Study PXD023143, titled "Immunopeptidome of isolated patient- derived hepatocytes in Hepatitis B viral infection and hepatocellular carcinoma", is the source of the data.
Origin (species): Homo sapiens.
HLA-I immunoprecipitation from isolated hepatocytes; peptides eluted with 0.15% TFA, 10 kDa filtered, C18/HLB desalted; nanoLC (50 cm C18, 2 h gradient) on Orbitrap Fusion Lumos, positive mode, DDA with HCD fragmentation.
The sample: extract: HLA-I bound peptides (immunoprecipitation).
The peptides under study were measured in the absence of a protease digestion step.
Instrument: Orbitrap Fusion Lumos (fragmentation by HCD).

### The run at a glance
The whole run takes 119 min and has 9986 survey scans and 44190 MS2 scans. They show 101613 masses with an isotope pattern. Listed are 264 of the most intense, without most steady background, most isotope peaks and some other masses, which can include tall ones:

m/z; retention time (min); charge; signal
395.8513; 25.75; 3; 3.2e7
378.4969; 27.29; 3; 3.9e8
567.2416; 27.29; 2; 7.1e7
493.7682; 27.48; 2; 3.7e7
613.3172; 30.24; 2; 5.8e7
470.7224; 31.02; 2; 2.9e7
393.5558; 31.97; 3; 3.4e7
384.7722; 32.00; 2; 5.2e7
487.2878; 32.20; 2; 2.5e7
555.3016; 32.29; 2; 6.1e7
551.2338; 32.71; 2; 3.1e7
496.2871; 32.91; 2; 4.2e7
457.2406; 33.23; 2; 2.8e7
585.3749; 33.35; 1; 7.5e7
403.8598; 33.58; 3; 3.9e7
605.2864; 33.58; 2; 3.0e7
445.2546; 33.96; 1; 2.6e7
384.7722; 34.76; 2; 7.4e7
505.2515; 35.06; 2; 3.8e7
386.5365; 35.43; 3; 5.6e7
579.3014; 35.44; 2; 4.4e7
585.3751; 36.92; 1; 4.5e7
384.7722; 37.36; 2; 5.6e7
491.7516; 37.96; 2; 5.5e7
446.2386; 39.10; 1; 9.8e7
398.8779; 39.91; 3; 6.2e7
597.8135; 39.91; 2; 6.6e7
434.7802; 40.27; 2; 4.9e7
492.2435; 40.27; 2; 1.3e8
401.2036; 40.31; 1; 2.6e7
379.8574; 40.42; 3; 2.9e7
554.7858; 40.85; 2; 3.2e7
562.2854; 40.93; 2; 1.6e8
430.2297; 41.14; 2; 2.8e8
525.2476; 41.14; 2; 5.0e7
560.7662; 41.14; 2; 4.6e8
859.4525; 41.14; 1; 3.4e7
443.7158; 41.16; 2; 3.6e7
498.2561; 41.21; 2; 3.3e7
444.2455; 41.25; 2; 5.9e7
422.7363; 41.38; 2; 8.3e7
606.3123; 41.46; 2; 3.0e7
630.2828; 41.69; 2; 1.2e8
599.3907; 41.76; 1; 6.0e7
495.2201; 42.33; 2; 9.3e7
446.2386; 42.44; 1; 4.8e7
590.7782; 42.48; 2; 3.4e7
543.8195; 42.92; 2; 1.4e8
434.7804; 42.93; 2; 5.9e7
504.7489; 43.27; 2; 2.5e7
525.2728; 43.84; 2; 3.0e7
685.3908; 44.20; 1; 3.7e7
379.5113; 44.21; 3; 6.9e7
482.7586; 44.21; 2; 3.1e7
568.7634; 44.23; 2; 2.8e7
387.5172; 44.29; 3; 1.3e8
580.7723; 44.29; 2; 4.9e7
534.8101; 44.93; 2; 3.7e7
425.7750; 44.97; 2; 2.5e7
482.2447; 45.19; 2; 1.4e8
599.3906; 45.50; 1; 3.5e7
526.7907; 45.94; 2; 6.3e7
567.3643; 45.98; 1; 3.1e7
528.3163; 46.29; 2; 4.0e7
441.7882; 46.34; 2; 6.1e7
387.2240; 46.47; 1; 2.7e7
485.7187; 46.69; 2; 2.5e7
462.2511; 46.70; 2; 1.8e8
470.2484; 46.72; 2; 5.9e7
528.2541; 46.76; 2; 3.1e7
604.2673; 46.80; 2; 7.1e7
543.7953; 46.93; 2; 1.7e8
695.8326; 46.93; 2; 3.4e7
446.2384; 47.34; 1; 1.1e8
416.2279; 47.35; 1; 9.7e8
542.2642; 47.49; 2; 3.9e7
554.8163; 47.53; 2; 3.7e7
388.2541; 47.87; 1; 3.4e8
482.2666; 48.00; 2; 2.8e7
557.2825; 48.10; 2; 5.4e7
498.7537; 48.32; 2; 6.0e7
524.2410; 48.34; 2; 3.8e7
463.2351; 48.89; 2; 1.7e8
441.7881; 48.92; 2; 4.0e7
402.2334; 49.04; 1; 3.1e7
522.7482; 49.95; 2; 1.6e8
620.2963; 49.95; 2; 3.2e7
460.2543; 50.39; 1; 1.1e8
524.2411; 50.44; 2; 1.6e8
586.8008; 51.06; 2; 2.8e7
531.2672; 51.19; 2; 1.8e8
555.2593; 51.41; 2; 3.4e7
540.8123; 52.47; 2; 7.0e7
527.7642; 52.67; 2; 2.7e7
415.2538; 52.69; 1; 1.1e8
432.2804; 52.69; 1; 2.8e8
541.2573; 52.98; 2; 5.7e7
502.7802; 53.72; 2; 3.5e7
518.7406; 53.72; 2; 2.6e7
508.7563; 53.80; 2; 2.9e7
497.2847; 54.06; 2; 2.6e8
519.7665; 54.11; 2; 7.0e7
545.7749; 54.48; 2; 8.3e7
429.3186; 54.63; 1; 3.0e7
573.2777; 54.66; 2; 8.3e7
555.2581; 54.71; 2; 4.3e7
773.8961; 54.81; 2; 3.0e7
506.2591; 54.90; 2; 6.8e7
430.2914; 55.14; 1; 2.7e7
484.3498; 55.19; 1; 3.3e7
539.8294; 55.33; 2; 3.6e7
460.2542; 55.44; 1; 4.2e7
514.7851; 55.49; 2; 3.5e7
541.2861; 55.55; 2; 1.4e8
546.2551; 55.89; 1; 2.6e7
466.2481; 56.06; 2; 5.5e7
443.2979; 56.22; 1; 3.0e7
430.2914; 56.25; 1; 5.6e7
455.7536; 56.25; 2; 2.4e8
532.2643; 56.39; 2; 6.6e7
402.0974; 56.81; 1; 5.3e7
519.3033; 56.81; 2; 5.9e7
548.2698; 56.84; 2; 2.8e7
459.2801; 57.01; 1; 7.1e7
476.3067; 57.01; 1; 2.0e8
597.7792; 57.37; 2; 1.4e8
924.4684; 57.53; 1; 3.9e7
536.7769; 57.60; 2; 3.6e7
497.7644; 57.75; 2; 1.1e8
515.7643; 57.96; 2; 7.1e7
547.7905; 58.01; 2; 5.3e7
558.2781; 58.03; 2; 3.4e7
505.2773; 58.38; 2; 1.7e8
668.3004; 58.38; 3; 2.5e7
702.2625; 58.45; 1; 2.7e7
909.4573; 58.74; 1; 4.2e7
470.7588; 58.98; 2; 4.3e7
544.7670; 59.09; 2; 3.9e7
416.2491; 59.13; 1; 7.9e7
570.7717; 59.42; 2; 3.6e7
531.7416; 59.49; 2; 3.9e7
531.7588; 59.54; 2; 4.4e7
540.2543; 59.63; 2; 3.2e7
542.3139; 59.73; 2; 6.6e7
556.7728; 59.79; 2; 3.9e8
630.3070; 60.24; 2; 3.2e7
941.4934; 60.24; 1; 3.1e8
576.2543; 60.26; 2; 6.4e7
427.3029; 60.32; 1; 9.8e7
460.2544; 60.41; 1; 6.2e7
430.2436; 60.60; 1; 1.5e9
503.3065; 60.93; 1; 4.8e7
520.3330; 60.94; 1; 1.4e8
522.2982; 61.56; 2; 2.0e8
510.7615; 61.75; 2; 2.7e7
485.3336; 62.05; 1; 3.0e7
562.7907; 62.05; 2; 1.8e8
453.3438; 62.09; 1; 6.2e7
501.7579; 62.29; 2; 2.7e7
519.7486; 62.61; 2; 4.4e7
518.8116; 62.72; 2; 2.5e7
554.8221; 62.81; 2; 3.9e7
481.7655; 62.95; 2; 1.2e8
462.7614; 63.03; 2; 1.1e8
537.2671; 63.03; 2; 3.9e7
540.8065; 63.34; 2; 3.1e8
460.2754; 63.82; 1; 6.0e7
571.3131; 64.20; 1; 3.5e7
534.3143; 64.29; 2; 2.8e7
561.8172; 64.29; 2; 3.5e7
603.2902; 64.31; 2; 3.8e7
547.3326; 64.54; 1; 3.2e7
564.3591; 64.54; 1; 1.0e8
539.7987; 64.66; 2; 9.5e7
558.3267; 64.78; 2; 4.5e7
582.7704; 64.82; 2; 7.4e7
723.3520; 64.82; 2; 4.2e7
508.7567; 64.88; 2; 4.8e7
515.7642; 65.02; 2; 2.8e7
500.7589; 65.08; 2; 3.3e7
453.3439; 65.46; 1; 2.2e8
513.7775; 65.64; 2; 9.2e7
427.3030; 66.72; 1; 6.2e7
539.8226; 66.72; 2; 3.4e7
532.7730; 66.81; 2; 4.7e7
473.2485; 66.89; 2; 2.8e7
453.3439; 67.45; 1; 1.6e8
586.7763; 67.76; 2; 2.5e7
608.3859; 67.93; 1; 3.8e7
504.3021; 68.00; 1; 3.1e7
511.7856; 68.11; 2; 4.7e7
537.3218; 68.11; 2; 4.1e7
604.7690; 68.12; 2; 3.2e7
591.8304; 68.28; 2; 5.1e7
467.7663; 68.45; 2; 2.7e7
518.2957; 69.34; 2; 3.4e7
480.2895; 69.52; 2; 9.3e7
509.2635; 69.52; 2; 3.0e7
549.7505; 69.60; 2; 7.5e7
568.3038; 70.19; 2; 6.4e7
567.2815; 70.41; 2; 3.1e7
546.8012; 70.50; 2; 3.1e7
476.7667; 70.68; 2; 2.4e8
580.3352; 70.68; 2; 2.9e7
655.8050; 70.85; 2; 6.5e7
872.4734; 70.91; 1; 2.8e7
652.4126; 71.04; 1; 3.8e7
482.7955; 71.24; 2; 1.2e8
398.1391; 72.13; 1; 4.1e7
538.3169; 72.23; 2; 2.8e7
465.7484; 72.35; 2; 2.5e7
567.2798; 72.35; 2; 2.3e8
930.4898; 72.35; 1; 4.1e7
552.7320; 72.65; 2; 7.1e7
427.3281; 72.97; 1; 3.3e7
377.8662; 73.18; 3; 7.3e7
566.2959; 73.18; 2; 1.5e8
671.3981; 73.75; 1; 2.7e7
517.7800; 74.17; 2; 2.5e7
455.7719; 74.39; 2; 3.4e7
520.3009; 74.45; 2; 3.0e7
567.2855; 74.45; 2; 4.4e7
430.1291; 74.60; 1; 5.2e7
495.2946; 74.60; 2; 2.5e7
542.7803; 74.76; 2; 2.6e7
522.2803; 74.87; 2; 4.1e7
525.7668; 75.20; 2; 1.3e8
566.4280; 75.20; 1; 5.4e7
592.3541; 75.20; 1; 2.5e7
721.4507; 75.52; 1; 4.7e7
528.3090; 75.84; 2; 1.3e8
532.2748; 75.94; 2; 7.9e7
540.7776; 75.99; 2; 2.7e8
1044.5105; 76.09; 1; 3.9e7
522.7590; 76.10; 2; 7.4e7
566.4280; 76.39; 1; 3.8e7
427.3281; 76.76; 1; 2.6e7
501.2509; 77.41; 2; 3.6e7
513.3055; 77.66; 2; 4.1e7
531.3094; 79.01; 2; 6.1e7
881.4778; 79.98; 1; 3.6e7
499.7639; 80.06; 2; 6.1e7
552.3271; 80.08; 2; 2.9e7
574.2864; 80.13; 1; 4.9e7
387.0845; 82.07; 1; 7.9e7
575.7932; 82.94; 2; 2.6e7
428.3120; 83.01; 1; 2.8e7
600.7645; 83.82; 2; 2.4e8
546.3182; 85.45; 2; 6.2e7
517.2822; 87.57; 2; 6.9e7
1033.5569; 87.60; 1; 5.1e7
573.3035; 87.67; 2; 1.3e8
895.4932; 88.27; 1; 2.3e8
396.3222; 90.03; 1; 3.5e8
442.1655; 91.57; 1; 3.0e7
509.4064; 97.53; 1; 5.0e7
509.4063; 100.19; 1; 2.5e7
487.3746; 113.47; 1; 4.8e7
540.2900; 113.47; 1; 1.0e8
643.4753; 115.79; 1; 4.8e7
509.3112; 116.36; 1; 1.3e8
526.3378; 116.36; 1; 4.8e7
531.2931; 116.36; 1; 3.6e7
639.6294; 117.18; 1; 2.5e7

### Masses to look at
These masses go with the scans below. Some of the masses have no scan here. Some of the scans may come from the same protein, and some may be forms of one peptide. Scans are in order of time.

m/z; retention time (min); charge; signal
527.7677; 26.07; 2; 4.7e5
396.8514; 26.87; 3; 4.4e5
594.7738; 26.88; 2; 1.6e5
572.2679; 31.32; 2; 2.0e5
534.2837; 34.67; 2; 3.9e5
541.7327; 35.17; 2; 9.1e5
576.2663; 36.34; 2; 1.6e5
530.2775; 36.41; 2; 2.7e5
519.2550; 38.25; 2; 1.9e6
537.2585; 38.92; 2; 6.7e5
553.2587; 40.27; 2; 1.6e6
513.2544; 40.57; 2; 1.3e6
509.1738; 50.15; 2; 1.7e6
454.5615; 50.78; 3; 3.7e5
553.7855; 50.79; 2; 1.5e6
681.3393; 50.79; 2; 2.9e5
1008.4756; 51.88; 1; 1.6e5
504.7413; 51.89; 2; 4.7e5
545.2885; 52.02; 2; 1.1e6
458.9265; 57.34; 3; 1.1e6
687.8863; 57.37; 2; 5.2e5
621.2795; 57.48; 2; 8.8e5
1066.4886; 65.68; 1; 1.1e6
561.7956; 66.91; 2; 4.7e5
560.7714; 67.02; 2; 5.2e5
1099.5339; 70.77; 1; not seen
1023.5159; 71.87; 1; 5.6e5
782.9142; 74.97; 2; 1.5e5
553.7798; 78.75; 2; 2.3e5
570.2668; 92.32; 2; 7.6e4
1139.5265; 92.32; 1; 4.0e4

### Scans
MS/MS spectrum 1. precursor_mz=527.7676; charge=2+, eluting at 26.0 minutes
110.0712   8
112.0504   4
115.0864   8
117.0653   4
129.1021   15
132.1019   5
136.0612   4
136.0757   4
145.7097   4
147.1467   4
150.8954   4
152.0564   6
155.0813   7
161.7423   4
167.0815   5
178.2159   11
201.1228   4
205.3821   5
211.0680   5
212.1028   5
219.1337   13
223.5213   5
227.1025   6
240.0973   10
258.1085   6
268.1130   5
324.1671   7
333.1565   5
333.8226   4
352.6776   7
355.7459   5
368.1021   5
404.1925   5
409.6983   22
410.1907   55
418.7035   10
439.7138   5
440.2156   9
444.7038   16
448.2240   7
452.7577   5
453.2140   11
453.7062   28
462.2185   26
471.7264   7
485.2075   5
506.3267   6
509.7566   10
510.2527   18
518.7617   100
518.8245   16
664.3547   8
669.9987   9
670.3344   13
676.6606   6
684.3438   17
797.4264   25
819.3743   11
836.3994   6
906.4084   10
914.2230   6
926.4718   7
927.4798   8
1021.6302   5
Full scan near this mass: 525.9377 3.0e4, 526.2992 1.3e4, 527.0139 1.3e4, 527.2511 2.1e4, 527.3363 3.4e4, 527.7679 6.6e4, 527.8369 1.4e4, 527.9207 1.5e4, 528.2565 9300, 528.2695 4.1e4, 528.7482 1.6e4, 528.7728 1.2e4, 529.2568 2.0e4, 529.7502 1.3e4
Ranking:
1. QEIRHGDSI | very high
From: NAD kinase (NADK, O95544)
Fragment ions:
y1	132.10
y2	219.13
y6	684.34
y7	797.43
y8	926.47
b2	258.11
b5	664.35
b7	836.40
b7++	418.70
b8++	462.22
y2-H2O	201.12
b2-H2O	240.10
b5-NH3++	324.17
b6-NH3++	352.68
b7-NH3	819.37
b7-H2O++	409.70
b7-NH3++	410.19
b8-NH3	906.41
b8-H2O++	453.21
b8-NH3++	453.71
precursor-H2O++	518.76
imm H	110.07

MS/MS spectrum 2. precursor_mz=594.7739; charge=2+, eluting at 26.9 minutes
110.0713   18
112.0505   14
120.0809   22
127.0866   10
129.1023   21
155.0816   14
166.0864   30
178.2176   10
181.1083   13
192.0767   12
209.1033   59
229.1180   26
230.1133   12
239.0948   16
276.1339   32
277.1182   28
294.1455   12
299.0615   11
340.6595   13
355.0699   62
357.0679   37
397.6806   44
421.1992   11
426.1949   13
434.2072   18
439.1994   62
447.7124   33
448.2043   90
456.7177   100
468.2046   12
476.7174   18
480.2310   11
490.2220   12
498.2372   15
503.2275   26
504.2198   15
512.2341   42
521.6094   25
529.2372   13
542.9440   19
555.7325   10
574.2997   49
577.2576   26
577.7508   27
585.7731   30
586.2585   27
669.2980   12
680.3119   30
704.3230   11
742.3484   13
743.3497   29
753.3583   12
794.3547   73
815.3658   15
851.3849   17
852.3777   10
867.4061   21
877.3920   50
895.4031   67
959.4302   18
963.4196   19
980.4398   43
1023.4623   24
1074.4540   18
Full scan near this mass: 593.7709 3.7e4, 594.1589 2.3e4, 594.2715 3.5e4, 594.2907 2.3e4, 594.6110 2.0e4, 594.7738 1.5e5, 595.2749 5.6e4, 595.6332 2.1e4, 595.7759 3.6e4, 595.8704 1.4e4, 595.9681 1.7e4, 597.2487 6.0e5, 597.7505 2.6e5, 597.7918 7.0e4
Ranking:
1. AHDRAENTQF | very high
From: Heme oxygenase 2 (HMOX2, P30519)
Fragment ions:
y1	166.09
y2	294.15
y8	980.44
b2	209.10
b4	480.23
b6	680.31
b6++	340.66
b7	794.35
b7++	397.68
b8	895.40
b8++	448.20
b9	1023.46
b9++	512.23
y2-H2O	276.13
y2-NH3	277.12
y8-NH3	963.42
b8-H2O	877.39
b8-H2O++	439.20
b9-H2O++	503.23
a2	181.11
a8	867.41
precursor-H2O++	585.77
precursor-NH3++	586.26
int TQ	230.11
imm H	110.07
imm F	120.08

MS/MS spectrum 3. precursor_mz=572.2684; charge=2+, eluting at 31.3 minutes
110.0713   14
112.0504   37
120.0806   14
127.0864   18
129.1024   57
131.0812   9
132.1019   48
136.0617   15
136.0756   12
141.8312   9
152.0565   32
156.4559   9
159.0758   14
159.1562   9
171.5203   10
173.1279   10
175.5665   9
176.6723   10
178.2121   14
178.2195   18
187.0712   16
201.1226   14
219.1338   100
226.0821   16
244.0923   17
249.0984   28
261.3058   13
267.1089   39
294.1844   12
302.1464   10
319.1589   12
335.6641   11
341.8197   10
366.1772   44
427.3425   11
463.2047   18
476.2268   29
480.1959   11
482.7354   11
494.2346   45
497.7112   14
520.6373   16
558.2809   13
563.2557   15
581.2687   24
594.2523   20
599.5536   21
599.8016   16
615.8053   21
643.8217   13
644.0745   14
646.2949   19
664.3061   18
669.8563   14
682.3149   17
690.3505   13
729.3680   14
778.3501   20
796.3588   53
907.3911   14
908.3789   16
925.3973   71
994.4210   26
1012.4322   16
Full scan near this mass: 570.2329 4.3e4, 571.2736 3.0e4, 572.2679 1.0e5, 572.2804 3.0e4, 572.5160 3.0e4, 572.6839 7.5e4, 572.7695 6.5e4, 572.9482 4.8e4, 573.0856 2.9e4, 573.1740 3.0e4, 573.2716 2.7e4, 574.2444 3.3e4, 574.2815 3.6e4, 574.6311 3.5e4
Ranking:
1. EHVQSTNESL | very high
From: E3 ubiquitin-protein ligase RNF128 (RNF128, Q8TEB7)
Fragment ions:
y1	132.10
y2	219.13
y7	778.35
b2	267.11
b3	366.18
b4	494.23
b5	581.27
b6	682.31
b7	796.36
b8	925.40
b8++	463.20
b9	1012.43
y2-H2O	201.12
b2-H2O	249.10
b4-H2O	476.23
b6-H2O	664.31
b8-H2O	907.39
b8-NH3	908.38
b9-H2O	994.42
b9-H2O++	497.71
int NE-H2O	226.08
int NE	244.09
imm H	110.07

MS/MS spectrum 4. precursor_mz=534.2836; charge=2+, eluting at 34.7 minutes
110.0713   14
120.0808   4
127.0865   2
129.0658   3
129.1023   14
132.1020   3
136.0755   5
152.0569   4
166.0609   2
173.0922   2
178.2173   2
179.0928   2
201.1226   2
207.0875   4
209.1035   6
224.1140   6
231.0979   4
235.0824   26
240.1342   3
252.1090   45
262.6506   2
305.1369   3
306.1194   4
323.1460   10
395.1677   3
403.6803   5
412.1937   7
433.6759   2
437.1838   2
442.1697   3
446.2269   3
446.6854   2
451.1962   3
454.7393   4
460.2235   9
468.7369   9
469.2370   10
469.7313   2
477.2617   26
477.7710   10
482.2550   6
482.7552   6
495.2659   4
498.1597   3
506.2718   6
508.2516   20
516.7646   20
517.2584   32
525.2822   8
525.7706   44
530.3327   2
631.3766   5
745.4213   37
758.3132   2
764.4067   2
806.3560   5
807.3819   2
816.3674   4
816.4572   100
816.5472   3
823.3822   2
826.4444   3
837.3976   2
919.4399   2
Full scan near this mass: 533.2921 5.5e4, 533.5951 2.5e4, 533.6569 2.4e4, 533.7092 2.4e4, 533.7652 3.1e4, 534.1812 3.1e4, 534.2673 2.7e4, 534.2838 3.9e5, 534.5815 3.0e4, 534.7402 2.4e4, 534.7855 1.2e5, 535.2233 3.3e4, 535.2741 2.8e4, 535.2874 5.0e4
Ranking:
1. NHANTRELI | very high
From: Armadillo repeat-containing X-linked protein 5 (ARMCX5, Q6P1M9)
Fragment ions:
y1	132.10
y4	530.33
y5	631.38
y6	745.42
y7	816.46
y8++	477.26
b2	252.11
b3	323.15
b7	823.38
b7++	412.19
b8++	468.74
b2-NH3	235.08
b3-H2O	305.14
b3-NH3	306.12
b7-NH3	806.36
b7-NH3++	403.68
b8-NH3	919.44
b8-NH3++	460.22
a2	224.11
precursor-H2O++	525.28
precursor-NH3++	525.77
int HA	209.10
imm H	110.07
b8++ M+1	469.24

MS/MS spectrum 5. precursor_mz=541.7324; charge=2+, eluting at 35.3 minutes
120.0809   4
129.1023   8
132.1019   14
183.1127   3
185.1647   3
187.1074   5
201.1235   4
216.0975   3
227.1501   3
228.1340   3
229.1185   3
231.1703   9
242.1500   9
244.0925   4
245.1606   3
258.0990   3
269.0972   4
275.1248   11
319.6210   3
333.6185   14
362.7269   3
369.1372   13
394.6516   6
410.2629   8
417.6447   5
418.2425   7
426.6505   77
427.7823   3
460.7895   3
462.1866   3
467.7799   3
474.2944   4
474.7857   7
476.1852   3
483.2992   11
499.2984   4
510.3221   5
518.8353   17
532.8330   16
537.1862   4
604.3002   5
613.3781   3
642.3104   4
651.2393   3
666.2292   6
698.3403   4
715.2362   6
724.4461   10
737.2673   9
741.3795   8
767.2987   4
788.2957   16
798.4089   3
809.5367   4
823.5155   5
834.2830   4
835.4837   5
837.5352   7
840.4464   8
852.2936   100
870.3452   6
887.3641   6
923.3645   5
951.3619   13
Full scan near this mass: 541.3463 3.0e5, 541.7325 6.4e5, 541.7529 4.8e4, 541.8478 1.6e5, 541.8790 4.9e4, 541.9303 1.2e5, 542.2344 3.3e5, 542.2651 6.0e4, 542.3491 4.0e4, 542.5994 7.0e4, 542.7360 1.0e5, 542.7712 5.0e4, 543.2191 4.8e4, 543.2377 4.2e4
Ranking:
1. HHM[Oxidation]DEADVL | very high
From: Phospholipid-transporting ATPase ABCA1 (ABCA1, O95477)
Fragment ions:
y1	132.10
y2	231.17
b2	275.12
b4	537.19
b4++	269.10
b5	666.23
b5++	333.62
b6	737.27
b6++	369.14
b7	852.29
b7++	426.65
b8	951.36
b8++	476.19
b7-CH4SO	788.30
b7-H2O	834.28
b7-H2O++	417.64
b8-CH4SO	887.36
a8	923.36

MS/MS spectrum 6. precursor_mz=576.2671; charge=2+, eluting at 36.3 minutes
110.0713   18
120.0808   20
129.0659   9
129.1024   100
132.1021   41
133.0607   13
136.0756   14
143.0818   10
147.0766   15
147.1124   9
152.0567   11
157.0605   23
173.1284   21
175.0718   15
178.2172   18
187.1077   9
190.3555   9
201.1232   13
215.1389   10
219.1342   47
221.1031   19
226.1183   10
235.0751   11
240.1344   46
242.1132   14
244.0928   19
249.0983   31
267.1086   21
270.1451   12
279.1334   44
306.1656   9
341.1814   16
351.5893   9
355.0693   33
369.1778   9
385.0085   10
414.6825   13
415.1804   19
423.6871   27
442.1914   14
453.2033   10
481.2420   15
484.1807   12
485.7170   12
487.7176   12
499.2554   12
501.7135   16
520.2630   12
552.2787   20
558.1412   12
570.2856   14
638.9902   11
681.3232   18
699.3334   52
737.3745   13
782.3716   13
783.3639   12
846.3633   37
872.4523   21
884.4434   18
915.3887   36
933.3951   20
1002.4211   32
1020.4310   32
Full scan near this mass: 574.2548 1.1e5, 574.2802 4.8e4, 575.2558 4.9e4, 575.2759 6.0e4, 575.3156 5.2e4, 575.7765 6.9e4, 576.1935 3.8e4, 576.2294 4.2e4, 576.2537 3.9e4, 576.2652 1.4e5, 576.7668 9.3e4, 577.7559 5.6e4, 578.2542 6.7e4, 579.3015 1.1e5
Ranking:
1. [Gln->pyro-Glu]-QKTGTAEM[Oxidation]SSI | very high
From: ATP synthase F(1) complex subunit alpha, mitochondrial (ATP5F1A, P25705)
Fragment ions:
y1	132.10
y2	219.13
y3	306.17
y4	453.20
b2	240.13
b3	341.18
b5	499.26
b6	570.29
b7	699.33
b8	846.36
b8++	423.69
b9	933.40
b10	1020.43
y2-H2O	201.12
b5-H2O	481.24
b6-H2O	552.28
b7-H2O	681.32
b8-CH4SO	782.37
b8-H2O++	414.68
b8-NH3++	415.18
b9-H2O	915.39
b10-H2O	1002.42
b10-H2O++	501.71
int SS-CO	147.08
int SS-H2O	157.06
int SS	175.07
int M[Oxidation]S	235.08

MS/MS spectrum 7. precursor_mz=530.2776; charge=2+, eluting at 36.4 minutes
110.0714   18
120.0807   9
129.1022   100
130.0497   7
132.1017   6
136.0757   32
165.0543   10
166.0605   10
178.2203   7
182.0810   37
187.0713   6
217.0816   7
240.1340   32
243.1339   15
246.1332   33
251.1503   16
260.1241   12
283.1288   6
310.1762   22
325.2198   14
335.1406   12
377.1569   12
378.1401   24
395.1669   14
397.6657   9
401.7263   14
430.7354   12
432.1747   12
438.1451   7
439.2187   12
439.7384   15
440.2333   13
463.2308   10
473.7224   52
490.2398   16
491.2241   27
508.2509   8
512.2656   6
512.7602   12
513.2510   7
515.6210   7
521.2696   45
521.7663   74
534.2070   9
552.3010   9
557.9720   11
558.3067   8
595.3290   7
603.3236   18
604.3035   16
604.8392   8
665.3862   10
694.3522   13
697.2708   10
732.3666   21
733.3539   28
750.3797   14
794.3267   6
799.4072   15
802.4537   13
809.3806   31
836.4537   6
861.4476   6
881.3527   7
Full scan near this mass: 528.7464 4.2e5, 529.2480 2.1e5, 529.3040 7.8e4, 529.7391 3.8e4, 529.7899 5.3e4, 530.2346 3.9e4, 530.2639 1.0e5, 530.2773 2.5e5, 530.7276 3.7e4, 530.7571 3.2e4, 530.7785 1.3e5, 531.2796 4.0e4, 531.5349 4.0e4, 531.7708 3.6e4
Ranking:
1. QEHLIEKY | very high
From: Exportin-1 (XPO1, O14980)
Fragment ions:
y1	182.08
y2	310.18
y3	439.22
y4	552.30
y5	665.39
y6++	401.73
b3	395.17
b4	508.25
b6	750.38
b7++	439.74
b3-H2O	377.16
b3-NH3	378.14
b4-H2O	490.24
b4-NH3	491.22
b5-H2O	603.32
b5-NH3	604.30
b6-H2O	732.37
b6-NH3	733.35
b7-NH3	861.45
b7-H2O++	430.74
precursor-H2O++	521.27
precursor-NH3++	521.77
int IE	243.13
int HL	251.15
imm H	110.07
imm Y	136.08

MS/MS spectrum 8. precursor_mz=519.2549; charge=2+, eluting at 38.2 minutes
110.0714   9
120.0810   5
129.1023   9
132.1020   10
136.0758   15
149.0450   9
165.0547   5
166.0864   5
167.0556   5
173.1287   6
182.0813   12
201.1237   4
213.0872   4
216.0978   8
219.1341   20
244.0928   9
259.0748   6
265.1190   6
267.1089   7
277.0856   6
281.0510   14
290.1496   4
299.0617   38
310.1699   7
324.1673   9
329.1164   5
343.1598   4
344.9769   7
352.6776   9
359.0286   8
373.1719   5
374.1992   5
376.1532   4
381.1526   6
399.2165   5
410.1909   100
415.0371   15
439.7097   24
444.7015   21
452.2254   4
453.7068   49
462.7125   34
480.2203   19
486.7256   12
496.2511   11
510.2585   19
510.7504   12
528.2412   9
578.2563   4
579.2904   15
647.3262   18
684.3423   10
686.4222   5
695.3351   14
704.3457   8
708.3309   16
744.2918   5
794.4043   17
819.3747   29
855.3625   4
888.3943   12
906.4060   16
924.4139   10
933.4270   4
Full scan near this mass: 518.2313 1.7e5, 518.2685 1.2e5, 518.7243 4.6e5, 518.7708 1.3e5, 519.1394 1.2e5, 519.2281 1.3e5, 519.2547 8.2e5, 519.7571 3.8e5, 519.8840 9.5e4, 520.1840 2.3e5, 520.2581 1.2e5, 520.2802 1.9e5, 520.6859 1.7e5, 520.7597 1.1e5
Relative to scan 1, this peptide measures about 17.03 Da lighter. The peaks in common include that scan's y1, y2 and y6. Shifted by that mass, divided by the ion's charge: scan 1's b5 to 647.33, b7 to 819.37, b7++ to 410.19, b8++ to 453.71.
Ranking:
1. [Gln->pyro-Glu]-QEIRHGDSI | very high
From: NAD kinase (NADK, O95544)
Fragment ions:
y1	132.10
y2	219.13
y5	528.24
y6	684.34
y7++	399.22
b5	647.33
b5++	324.17
b6	704.35
b6++	352.68
b7	819.37
b7++	410.19
b8	906.41
b8++	453.71
y2-H2O	201.12
y4-H2O	373.17
b8-H2O	888.39
b8-H2O++	444.70
a2	213.09
imm H	110.07
Probably mixed in: HENVVEM[Oxidation]Y (2+, m/z 518.72): y1 182.08, b2 267.11, y2 329.12, b3 381.15, b4 480.22, b5 579.29, b6 708.33, b7 855.36

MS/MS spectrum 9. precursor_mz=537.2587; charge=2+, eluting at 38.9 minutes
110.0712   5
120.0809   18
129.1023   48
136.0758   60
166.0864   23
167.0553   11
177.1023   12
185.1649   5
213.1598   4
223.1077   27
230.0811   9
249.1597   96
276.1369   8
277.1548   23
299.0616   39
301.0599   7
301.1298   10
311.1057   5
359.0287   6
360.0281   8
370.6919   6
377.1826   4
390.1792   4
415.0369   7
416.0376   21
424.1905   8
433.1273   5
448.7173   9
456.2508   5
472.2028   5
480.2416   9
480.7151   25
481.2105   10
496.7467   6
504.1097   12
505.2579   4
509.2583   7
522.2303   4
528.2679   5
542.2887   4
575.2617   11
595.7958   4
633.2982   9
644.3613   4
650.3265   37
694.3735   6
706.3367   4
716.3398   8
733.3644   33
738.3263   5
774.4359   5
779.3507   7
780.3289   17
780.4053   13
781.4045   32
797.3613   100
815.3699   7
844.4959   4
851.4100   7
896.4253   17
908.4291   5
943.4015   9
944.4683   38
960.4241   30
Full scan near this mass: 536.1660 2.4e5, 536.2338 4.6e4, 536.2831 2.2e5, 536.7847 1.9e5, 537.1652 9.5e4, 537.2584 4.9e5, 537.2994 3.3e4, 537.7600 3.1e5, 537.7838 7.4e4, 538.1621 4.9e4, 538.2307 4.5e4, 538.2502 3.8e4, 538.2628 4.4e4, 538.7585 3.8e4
Ranking:
1. LYM[Oxidation]KNGQGF | very high
From: Ras-related protein Rap-1A (RAP1A, P62834) (or a close relative)
Fragment ions:
y1	166.09
y2	223.11
y5	522.23
y6	650.33
y7	797.36
y8	960.42
y8++	480.72
b2	277.15
b3	424.19
b7	851.41
b8	908.43
y4-H2O	390.18
y6-NH3	633.30
y7-CH4SO	733.36
y7-NH3	780.33
y8-CH4SO	896.43
y8-NH3	943.40
y8-CH4SO++	448.72
y8-NH3++	472.20
a2	249.16
precursor-CH4SO++	505.26
int M[Oxidation]K	276.14
int YM[Oxidation]	311.11
imm F	120.08
imm Y	136.08

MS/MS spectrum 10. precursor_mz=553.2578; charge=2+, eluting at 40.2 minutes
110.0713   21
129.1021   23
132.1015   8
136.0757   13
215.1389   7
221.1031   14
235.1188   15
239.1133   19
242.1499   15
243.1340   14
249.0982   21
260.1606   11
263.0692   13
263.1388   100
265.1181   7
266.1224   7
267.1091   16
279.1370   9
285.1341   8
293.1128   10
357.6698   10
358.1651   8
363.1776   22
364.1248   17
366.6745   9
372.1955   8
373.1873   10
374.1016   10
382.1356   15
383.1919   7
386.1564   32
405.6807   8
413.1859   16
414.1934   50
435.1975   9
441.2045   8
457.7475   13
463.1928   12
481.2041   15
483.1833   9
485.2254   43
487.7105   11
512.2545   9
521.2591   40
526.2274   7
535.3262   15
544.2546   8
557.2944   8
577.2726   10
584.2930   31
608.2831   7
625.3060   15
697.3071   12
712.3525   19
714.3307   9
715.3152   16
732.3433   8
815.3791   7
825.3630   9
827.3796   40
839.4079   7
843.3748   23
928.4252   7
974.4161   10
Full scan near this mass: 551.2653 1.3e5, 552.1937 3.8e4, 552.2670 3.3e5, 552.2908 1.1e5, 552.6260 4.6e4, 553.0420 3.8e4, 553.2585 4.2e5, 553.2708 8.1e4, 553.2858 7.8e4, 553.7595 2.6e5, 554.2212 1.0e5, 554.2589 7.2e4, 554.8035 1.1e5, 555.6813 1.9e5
Ranking:
1. EHDVPHQPF | very high
From: Exosome complex exonuclease RRP44 (DIS3, Q9Y2L1)
Fragment ions:
y2	263.14
y5	625.31
y7	839.41
b2	267.11
b3	382.14
b4	481.20
b6	715.32
b6++	358.17
b7	843.37
y3-H2O	373.19
y5-NH3	608.28
b2-H2O	249.10
b3-H2O	364.12
b4-H2O	463.19
b6-H2O	697.31
b7-H2O	825.36
b7-H2O++	413.19
a2	239.11
a7	815.38
precursor-H2O++	544.25
int PHQ	363.18
imm H	110.07

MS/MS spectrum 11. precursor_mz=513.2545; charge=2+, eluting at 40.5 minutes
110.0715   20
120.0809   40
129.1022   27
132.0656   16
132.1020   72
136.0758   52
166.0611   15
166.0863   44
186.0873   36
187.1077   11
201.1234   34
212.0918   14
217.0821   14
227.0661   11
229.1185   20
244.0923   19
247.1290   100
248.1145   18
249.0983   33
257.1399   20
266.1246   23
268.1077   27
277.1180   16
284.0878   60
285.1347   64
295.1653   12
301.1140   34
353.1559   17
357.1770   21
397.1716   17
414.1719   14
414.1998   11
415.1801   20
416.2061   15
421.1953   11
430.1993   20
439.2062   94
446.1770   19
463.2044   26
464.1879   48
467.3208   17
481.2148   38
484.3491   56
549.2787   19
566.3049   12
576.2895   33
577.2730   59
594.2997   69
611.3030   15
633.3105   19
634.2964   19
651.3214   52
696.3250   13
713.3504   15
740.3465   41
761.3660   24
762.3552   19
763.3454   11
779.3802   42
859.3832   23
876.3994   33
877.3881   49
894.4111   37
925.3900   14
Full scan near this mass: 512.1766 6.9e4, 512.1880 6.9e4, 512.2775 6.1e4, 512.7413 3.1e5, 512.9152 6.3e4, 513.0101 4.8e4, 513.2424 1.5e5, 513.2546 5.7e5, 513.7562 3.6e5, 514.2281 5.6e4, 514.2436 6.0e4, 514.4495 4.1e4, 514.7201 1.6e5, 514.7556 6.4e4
Ranking:
1. QHSQLGQDL | very high
From: Plakophilin-4 (PKP4, Q99569)
Fragment ions:
y1	132.10
y2	247.13
b2	266.12
b3	353.16
b4	481.21
b5	594.30
b6	651.32
b7	779.38
b8	894.41
y2-H2O	229.12
y3-H2O	357.18
y4-H2O	414.20
y4-NH3	415.18
b2-H2O	248.11
b2-NH3	249.10
b4-H2O	463.20
b4-NH3	464.19
b5-H2O	576.29
b5-NH3	577.27
b6-H2O	633.31
b6-NH3	634.30
b7-H2O	761.37
b7-NH3	762.36
b8-H2O	876.40
b8-NH3	877.39
a5	566.30
int GQ	186.09
int QD	244.09
int GQD	301.11
imm H	110.07

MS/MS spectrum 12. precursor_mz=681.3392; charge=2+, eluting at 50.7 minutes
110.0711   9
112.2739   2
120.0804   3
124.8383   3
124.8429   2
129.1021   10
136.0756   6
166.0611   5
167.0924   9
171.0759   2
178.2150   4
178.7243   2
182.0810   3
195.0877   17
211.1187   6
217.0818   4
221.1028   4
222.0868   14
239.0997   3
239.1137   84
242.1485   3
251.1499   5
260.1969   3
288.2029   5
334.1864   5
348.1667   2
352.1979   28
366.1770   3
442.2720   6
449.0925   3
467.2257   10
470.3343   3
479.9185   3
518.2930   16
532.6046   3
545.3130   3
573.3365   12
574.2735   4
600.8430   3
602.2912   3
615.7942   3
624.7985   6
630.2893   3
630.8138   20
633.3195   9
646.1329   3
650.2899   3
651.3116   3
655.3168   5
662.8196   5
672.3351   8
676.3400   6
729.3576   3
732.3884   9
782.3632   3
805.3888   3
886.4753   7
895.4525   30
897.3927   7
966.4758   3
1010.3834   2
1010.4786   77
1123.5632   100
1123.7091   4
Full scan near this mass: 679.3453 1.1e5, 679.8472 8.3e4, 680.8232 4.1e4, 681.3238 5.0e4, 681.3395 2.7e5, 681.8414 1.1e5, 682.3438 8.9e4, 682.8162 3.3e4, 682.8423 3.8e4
Ranking:
1. THLDYVDTERI | very high
From: Exportin-1 (XPO1, O14980)
Fragment ions:
y2	288.20
y4	518.29
y5	633.32
y6	732.39
y7	895.45
y8	1010.48
y9	1123.56
y10++	630.81
b2	239.11
b3	352.20
b4	467.23
b5	630.29
b6	729.36
b10++	615.79
b2-H2O	221.10
b3-H2O	334.19
a2	211.12
a5	602.29
precursor-H2O++	672.34
int DT	217.08
int HL	251.15
int HLD	366.18
imm H	110.07
imm Y	136.08

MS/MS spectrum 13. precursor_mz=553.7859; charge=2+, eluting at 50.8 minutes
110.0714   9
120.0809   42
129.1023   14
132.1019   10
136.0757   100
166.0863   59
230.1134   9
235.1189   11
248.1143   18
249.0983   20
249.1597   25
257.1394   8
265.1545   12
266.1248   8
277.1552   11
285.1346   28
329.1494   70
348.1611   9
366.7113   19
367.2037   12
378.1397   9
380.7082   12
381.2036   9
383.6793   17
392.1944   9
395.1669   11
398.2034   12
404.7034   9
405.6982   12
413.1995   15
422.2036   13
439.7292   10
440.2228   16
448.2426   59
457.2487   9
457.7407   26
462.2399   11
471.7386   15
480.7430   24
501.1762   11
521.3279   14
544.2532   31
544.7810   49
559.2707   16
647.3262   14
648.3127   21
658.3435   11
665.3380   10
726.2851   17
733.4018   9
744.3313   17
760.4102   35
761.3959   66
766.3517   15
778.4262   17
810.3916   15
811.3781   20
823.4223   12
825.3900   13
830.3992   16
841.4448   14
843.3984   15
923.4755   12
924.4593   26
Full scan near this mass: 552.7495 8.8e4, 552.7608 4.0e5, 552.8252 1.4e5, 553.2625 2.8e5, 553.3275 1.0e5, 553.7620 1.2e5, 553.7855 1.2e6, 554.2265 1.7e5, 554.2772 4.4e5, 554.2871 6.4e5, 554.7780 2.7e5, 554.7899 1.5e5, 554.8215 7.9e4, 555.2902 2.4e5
Ranking:
1. QHEKAALYF | very high
From: Cell division cycle protein 23 homolog (CDC23, Q9UJX2)
Fragment ions:
y1	166.09
y2	329.15
y7	841.44
b2	266.12
b3	395.17
b6	665.34
b7	778.43
b2-H2O	248.11
b2-NH3	249.10
b3-NH3	378.14
b6-H2O	647.33
b6-NH3	648.31
b7-H2O	760.41
b7-NH3	761.40
b7-H2O++	380.71
b7-NH3++	381.20
b8-H2O	923.48
b8-NH3	924.46
b8-H2O++	462.24
precursor-H2O++	544.78
int LY-CO	249.16
int LY	277.16
imm H	110.07
imm F	120.08
imm Y	136.08

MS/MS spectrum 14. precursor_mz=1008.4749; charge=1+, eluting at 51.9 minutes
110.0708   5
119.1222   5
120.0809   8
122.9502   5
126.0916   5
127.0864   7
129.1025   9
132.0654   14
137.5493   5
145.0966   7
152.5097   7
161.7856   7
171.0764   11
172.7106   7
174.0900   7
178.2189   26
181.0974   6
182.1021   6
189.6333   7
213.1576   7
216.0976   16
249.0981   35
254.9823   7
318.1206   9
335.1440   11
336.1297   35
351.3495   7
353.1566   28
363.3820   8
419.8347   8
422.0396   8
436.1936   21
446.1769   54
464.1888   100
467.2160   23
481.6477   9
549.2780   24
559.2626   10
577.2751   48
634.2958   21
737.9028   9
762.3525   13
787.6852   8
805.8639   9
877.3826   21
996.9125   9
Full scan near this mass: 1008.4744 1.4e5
Relative to scan 11, the neutral mass is about 17.03 Da lighter. Moved by the same mass: scan 11's b2 to 249.10, b3 to 336.13, b4 to 464.19, b5 to 577.28, b6 to 634.30.
Ranking:
1. [Gln->pyro-Glu]-QHSQLGQDL | very high
From: Plakophilin-4 (PKP4, Q99569)
Fragment ions:
b2	249.10
b3	336.13
b4	464.19
b5	577.28
b6	634.30
b7	762.35
b8	877.38
b4-H2O	446.18
b5-H2O	559.26
a4	436.19
a5	549.28
int SQ	216.10
int HSQ-H2O	335.14
int HSQ	353.16
imm H	110.07

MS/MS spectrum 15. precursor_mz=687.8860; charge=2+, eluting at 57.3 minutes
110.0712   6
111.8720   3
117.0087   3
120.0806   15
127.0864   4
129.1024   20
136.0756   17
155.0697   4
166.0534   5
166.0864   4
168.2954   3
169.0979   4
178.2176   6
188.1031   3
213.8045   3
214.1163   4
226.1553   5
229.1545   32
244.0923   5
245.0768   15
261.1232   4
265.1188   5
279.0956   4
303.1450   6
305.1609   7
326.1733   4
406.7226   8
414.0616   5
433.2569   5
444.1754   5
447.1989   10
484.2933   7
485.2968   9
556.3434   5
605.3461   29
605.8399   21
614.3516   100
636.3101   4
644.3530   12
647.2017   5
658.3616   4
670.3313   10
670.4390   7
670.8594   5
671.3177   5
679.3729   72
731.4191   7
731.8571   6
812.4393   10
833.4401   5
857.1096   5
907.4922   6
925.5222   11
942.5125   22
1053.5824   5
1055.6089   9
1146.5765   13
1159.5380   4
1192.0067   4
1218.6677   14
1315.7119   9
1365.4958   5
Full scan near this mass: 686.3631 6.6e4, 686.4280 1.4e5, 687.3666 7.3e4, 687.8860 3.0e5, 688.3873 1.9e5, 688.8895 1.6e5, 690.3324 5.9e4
Ranking:
1. RYLPNPALQRF | very high
From: Cytochrome P450 1A2 (CYP1A2, P05177)
Fragment ions:
y1	166.09
y6	731.42
y8	942.51
y9	1055.61
y10	1218.67
b3	433.26
b5	644.35
b7	812.44
b7++	406.72
b8	925.52
b9	1053.58
b10++	605.35
y2-NH3	305.16
b2-NH3	303.15
precursor-NH3++	679.37
imm F	120.08
imm Y	136.08

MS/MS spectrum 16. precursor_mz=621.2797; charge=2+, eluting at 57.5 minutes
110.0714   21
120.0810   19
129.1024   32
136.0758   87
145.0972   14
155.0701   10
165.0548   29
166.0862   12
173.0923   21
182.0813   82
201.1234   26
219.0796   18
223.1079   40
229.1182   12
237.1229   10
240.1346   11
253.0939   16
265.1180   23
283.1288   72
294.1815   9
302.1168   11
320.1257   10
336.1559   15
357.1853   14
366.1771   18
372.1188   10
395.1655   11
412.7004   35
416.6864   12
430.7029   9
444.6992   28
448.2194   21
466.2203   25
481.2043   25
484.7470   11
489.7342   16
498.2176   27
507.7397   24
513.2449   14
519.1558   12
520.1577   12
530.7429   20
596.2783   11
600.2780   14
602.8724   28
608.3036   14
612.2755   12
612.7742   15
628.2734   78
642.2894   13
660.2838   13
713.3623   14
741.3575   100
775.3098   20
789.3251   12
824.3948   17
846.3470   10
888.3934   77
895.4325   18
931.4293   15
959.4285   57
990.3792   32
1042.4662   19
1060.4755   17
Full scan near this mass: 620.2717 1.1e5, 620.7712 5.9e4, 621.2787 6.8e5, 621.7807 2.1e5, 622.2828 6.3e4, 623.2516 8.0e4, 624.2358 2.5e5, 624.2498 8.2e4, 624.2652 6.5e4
Ranking:
1. VEHDFIM[Oxidation]ATY | very high
From: ATP-binding cassette sub-family E member 1 (ABCE1, P61221)
Fragment ions:
y1	182.08
y2	283.13
b2	229.12
b3	366.18
b4	481.20
b5	628.27
b6	741.36
b7	888.39
b7++	444.70
b8	959.43
b9	1060.48
b9++	530.74
y2-H2O	265.12
y3-H2O	336.16
y5-H2O	596.28
y8-H2O++	498.22
b7-CH4SO	824.39
b8-CH4SO	895.43
b9-H2O	1042.47
a2	201.12
a5	600.28
a6	713.36
a8	931.43
precursor-H2O++	612.28
int AT-CO	145.10
int AT	173.09
int M[Oxidation]A	219.08
int HD	253.09
int M[Oxidation]AT-H2O	302.12
int M[Oxidation]AT	320.13
int HDFI	513.24
imm H	110.07
imm F	120.08
imm Y	136.08
precursor-H2O++ M+1	612.77

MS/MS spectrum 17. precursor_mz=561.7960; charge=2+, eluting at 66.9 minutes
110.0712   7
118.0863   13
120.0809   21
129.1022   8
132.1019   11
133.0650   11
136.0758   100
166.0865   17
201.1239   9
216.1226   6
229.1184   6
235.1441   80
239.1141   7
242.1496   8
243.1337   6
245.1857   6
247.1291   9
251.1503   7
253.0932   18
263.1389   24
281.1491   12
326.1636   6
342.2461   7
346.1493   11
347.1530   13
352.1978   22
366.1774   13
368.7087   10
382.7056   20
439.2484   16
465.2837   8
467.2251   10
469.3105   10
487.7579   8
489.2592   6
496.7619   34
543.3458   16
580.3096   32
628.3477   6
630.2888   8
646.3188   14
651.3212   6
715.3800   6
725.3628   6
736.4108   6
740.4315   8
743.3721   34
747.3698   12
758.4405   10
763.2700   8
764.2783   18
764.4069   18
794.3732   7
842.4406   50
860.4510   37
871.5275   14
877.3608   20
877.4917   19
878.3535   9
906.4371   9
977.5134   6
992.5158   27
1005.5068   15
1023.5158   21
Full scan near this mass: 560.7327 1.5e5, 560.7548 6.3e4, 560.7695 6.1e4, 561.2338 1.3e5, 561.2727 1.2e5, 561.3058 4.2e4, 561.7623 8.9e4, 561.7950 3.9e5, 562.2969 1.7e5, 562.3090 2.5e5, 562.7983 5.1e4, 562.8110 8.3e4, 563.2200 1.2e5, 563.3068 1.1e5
Ranking:
1. VYLTHLDYV | very high
From: Exportin-1 (XPO1, O14980)
Fragment ions:
y1	118.09
y2	281.15
y5	646.32
y6	747.37
y7	860.45
y8	1023.52
b2	263.14
b7	842.44
b8	1005.51
a2	235.14
a8	977.51
int LTH	352.20
int HLD	366.18
int LTHL	465.28
int THLD	467.23
imm H	110.07
imm Y	136.08

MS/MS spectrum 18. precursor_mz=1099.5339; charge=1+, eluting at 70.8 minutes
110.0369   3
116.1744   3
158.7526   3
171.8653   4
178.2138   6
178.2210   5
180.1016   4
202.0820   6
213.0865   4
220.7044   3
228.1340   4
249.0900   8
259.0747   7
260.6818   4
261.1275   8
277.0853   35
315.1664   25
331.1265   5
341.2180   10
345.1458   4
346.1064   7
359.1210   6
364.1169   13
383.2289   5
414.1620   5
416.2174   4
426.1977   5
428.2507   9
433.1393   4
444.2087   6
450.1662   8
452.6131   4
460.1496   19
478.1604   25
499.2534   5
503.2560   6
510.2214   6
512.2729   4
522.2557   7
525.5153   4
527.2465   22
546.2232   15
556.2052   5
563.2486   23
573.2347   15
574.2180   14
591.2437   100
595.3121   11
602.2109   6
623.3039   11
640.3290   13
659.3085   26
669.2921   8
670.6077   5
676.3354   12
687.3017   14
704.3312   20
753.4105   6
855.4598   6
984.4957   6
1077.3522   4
Ranking:
1. M[Oxidation]ESNLIITY | very high
From: Sodium-dependent lysophosphatidylcholine symporter 1 (MFSD2A, Q8NA29)
Fragment ions:
b2	277.09
b3	364.12
b4	478.16
b5	591.24
b6	704.33
b2-CH4SO	213.09
b4-CH4SO	414.16
b4-H2O	460.15
b5-CH4SO	527.25
b5-H2O	573.23
b5-NH3	574.22
b6-CH4SO	640.33
b6-NH3	687.30
b7-CH4SO	753.41
a2	249.09
a4	450.17
a5	563.25
a6	676.34
int SN	202.08
int NL	228.13
int SNL	315.17
int ESN	331.13
int NLI	341.22
int SNLI	428.25
int ESNL	444.21

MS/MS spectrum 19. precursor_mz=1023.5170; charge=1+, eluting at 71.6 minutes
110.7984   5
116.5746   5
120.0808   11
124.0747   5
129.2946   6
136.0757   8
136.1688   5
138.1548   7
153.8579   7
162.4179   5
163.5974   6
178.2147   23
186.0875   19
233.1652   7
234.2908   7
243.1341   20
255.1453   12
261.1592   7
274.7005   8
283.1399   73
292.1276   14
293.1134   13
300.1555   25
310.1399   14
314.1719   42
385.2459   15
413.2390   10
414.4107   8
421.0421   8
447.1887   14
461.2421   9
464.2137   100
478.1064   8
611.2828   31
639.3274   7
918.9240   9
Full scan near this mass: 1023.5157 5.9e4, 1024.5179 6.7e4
Ranking:
1. IEAVFPGQY | very high
From: Phospholipid-transporting ATPase ABCA1 (ABCA1, O95477)
Fragment ions:
y2	310.14
y4	464.21
y5	611.28
b2	243.13
b3	314.17
b4	413.24
y2-H2O	292.13
y4-NH3	447.19
a4	385.25
int GQ	186.09
int PGQ	283.14
int EAV	300.16
imm F	120.08
imm Y	136.08

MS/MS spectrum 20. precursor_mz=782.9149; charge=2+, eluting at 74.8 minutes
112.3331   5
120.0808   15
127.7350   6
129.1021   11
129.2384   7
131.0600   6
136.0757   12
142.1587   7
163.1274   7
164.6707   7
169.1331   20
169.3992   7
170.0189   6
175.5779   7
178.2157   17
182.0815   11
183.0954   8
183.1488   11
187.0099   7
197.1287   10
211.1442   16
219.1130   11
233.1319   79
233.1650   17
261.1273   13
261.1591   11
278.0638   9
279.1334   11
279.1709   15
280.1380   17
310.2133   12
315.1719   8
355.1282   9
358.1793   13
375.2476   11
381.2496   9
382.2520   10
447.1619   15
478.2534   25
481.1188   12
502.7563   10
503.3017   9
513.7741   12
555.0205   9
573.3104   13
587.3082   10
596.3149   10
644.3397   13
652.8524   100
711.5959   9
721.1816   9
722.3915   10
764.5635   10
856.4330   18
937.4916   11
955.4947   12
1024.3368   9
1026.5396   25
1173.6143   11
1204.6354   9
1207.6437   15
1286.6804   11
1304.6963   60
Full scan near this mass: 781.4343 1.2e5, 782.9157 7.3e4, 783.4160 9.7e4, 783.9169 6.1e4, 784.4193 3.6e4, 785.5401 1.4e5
Ranking: none found

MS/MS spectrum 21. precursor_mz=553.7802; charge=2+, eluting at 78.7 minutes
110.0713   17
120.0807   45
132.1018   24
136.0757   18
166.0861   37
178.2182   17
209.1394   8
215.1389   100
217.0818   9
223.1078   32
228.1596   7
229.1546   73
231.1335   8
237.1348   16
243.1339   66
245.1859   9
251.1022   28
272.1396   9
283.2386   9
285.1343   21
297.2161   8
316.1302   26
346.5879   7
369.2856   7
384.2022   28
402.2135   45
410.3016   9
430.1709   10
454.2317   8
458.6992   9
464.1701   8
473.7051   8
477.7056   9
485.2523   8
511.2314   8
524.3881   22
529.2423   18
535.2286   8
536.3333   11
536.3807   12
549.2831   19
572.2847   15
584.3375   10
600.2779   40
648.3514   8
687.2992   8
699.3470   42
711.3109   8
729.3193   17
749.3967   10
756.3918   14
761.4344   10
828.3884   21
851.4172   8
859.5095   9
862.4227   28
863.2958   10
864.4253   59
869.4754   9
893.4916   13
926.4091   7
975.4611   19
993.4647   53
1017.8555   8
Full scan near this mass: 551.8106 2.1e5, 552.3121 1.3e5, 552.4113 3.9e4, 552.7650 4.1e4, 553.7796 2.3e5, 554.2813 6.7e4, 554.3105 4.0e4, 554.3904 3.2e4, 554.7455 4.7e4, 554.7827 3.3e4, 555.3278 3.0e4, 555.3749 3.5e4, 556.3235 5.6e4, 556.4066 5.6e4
Ranking:
1. IEDTVFHVF | very high
From: Exosome complex exonuclease RRP44 (DIS3, Q9Y2L1)
Fragment ions:
y1	166.09
y3	402.21
y4	549.28
y5	648.35
y6	749.40
y7	864.43
y8	993.46
b2	243.13
y3-H2O	384.20
y8-H2O	975.46
a2	215.14
int TVFH	485.25
imm H	110.07
imm F	120.08

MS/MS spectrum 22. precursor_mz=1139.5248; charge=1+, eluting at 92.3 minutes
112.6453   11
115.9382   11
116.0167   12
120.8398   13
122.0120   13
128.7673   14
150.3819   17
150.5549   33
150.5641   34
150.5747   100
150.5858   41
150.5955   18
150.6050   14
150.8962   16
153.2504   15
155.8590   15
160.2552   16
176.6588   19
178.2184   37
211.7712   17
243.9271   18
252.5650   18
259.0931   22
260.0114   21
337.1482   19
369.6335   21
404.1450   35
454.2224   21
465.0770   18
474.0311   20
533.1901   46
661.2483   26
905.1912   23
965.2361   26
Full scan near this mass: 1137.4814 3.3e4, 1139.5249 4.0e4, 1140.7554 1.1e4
Ranking:
1. [Gln->pyro-Glu]-QYEEQFVTL | high
From: Exportin-1 (XPO1, O14980)
Fragment ions:
b3	404.15
b4	533.19
b5	661.25

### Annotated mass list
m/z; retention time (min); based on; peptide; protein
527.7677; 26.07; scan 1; QEIRHGDSI; NADK
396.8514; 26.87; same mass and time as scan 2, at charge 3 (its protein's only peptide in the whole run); AHDRAENTQF; HMOX2 (rests on one peptide)
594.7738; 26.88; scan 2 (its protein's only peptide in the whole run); AHDRAENTQF; HMOX2 (rests on one peptide)
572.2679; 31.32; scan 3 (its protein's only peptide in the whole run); EHVQSTNESL; RNF128 (rests on one peptide)
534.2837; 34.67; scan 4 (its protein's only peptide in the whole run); NHANTRELI; ARMCX5 (rests on one peptide)
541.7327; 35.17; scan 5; HHM[Oxidation]DEADVL; ABCA1
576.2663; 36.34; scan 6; [Gln->pyro-Glu]-QKTGTAEM[Oxidation]SSI; ATP5F1A
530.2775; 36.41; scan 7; QEHLIEKY; XPO1
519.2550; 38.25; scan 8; [Gln->pyro-Glu]-QEIRHGDSI; NADK
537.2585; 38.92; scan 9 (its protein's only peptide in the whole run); LYM[Oxidation]KNGQGF; RAP1A (or a close relative) (rests on one peptide)
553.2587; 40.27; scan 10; EHDVPHQPF; DIS3
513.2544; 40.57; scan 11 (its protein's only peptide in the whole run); QHSQLGQDL; PKP4 (rests on one peptide)
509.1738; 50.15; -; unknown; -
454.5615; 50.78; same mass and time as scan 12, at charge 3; THLDYVDTERI; XPO1
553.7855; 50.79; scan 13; QHEKAALYF; CDC23
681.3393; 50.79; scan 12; THLDYVDTERI; XPO1
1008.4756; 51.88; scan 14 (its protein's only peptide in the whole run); [Gln->pyro-Glu]-QHSQLGQDL; PKP4 (rests on one peptide)
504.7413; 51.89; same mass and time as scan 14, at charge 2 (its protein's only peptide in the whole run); [Gln->pyro-Glu]-QHSQLGQDL; PKP4 (rests on one peptide)
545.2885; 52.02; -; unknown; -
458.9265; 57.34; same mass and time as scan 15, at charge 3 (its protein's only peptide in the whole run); RYLPNPALQRF; CYP1A2 (rests on one peptide)
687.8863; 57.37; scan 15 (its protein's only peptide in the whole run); RYLPNPALQRF; CYP1A2 (rests on one peptide)
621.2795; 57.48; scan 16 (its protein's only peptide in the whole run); VEHDFIM[Oxidation]ATY; ABCE1 (rests on one peptide)
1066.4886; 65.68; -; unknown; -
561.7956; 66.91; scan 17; VYLTHLDYV; XPO1
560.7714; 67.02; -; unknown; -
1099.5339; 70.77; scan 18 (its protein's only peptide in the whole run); M[Oxidation]ESNLIITY; MFSD2A (rests on one peptide)
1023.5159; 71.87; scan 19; IEAVFPGQY; ABCA1
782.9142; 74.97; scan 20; unknown; -
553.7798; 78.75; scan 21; IEDTVFHVF; DIS3
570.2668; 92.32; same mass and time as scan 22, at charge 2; [Gln->pyro-Glu]-QYEEQFVTL; XPO1
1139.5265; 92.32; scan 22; [Gln->pyro-Glu]-QYEEQFVTL; XPO1

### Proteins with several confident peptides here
- Scans 5 and 19: 2 peptides of Phospholipid-transporting ATPase ABCA1 (ABCA1, O95477). These scans cover residues 842-850 and 1089-1097 of its 2261 residues.
- Scans 7, 12, 17 and 22: 4 peptides of Exportin-1 (XPO1, O14980). These scans cover residues 278-286, 462-475 and 650-657 of its 1071 residues.
- Scans 10 and 21: 2 peptides of Exosome complex exonuclease RRP44 (DIS3, Q9Y2L1). These scans cover residues 436-444 and 896-904 of its 958 residues.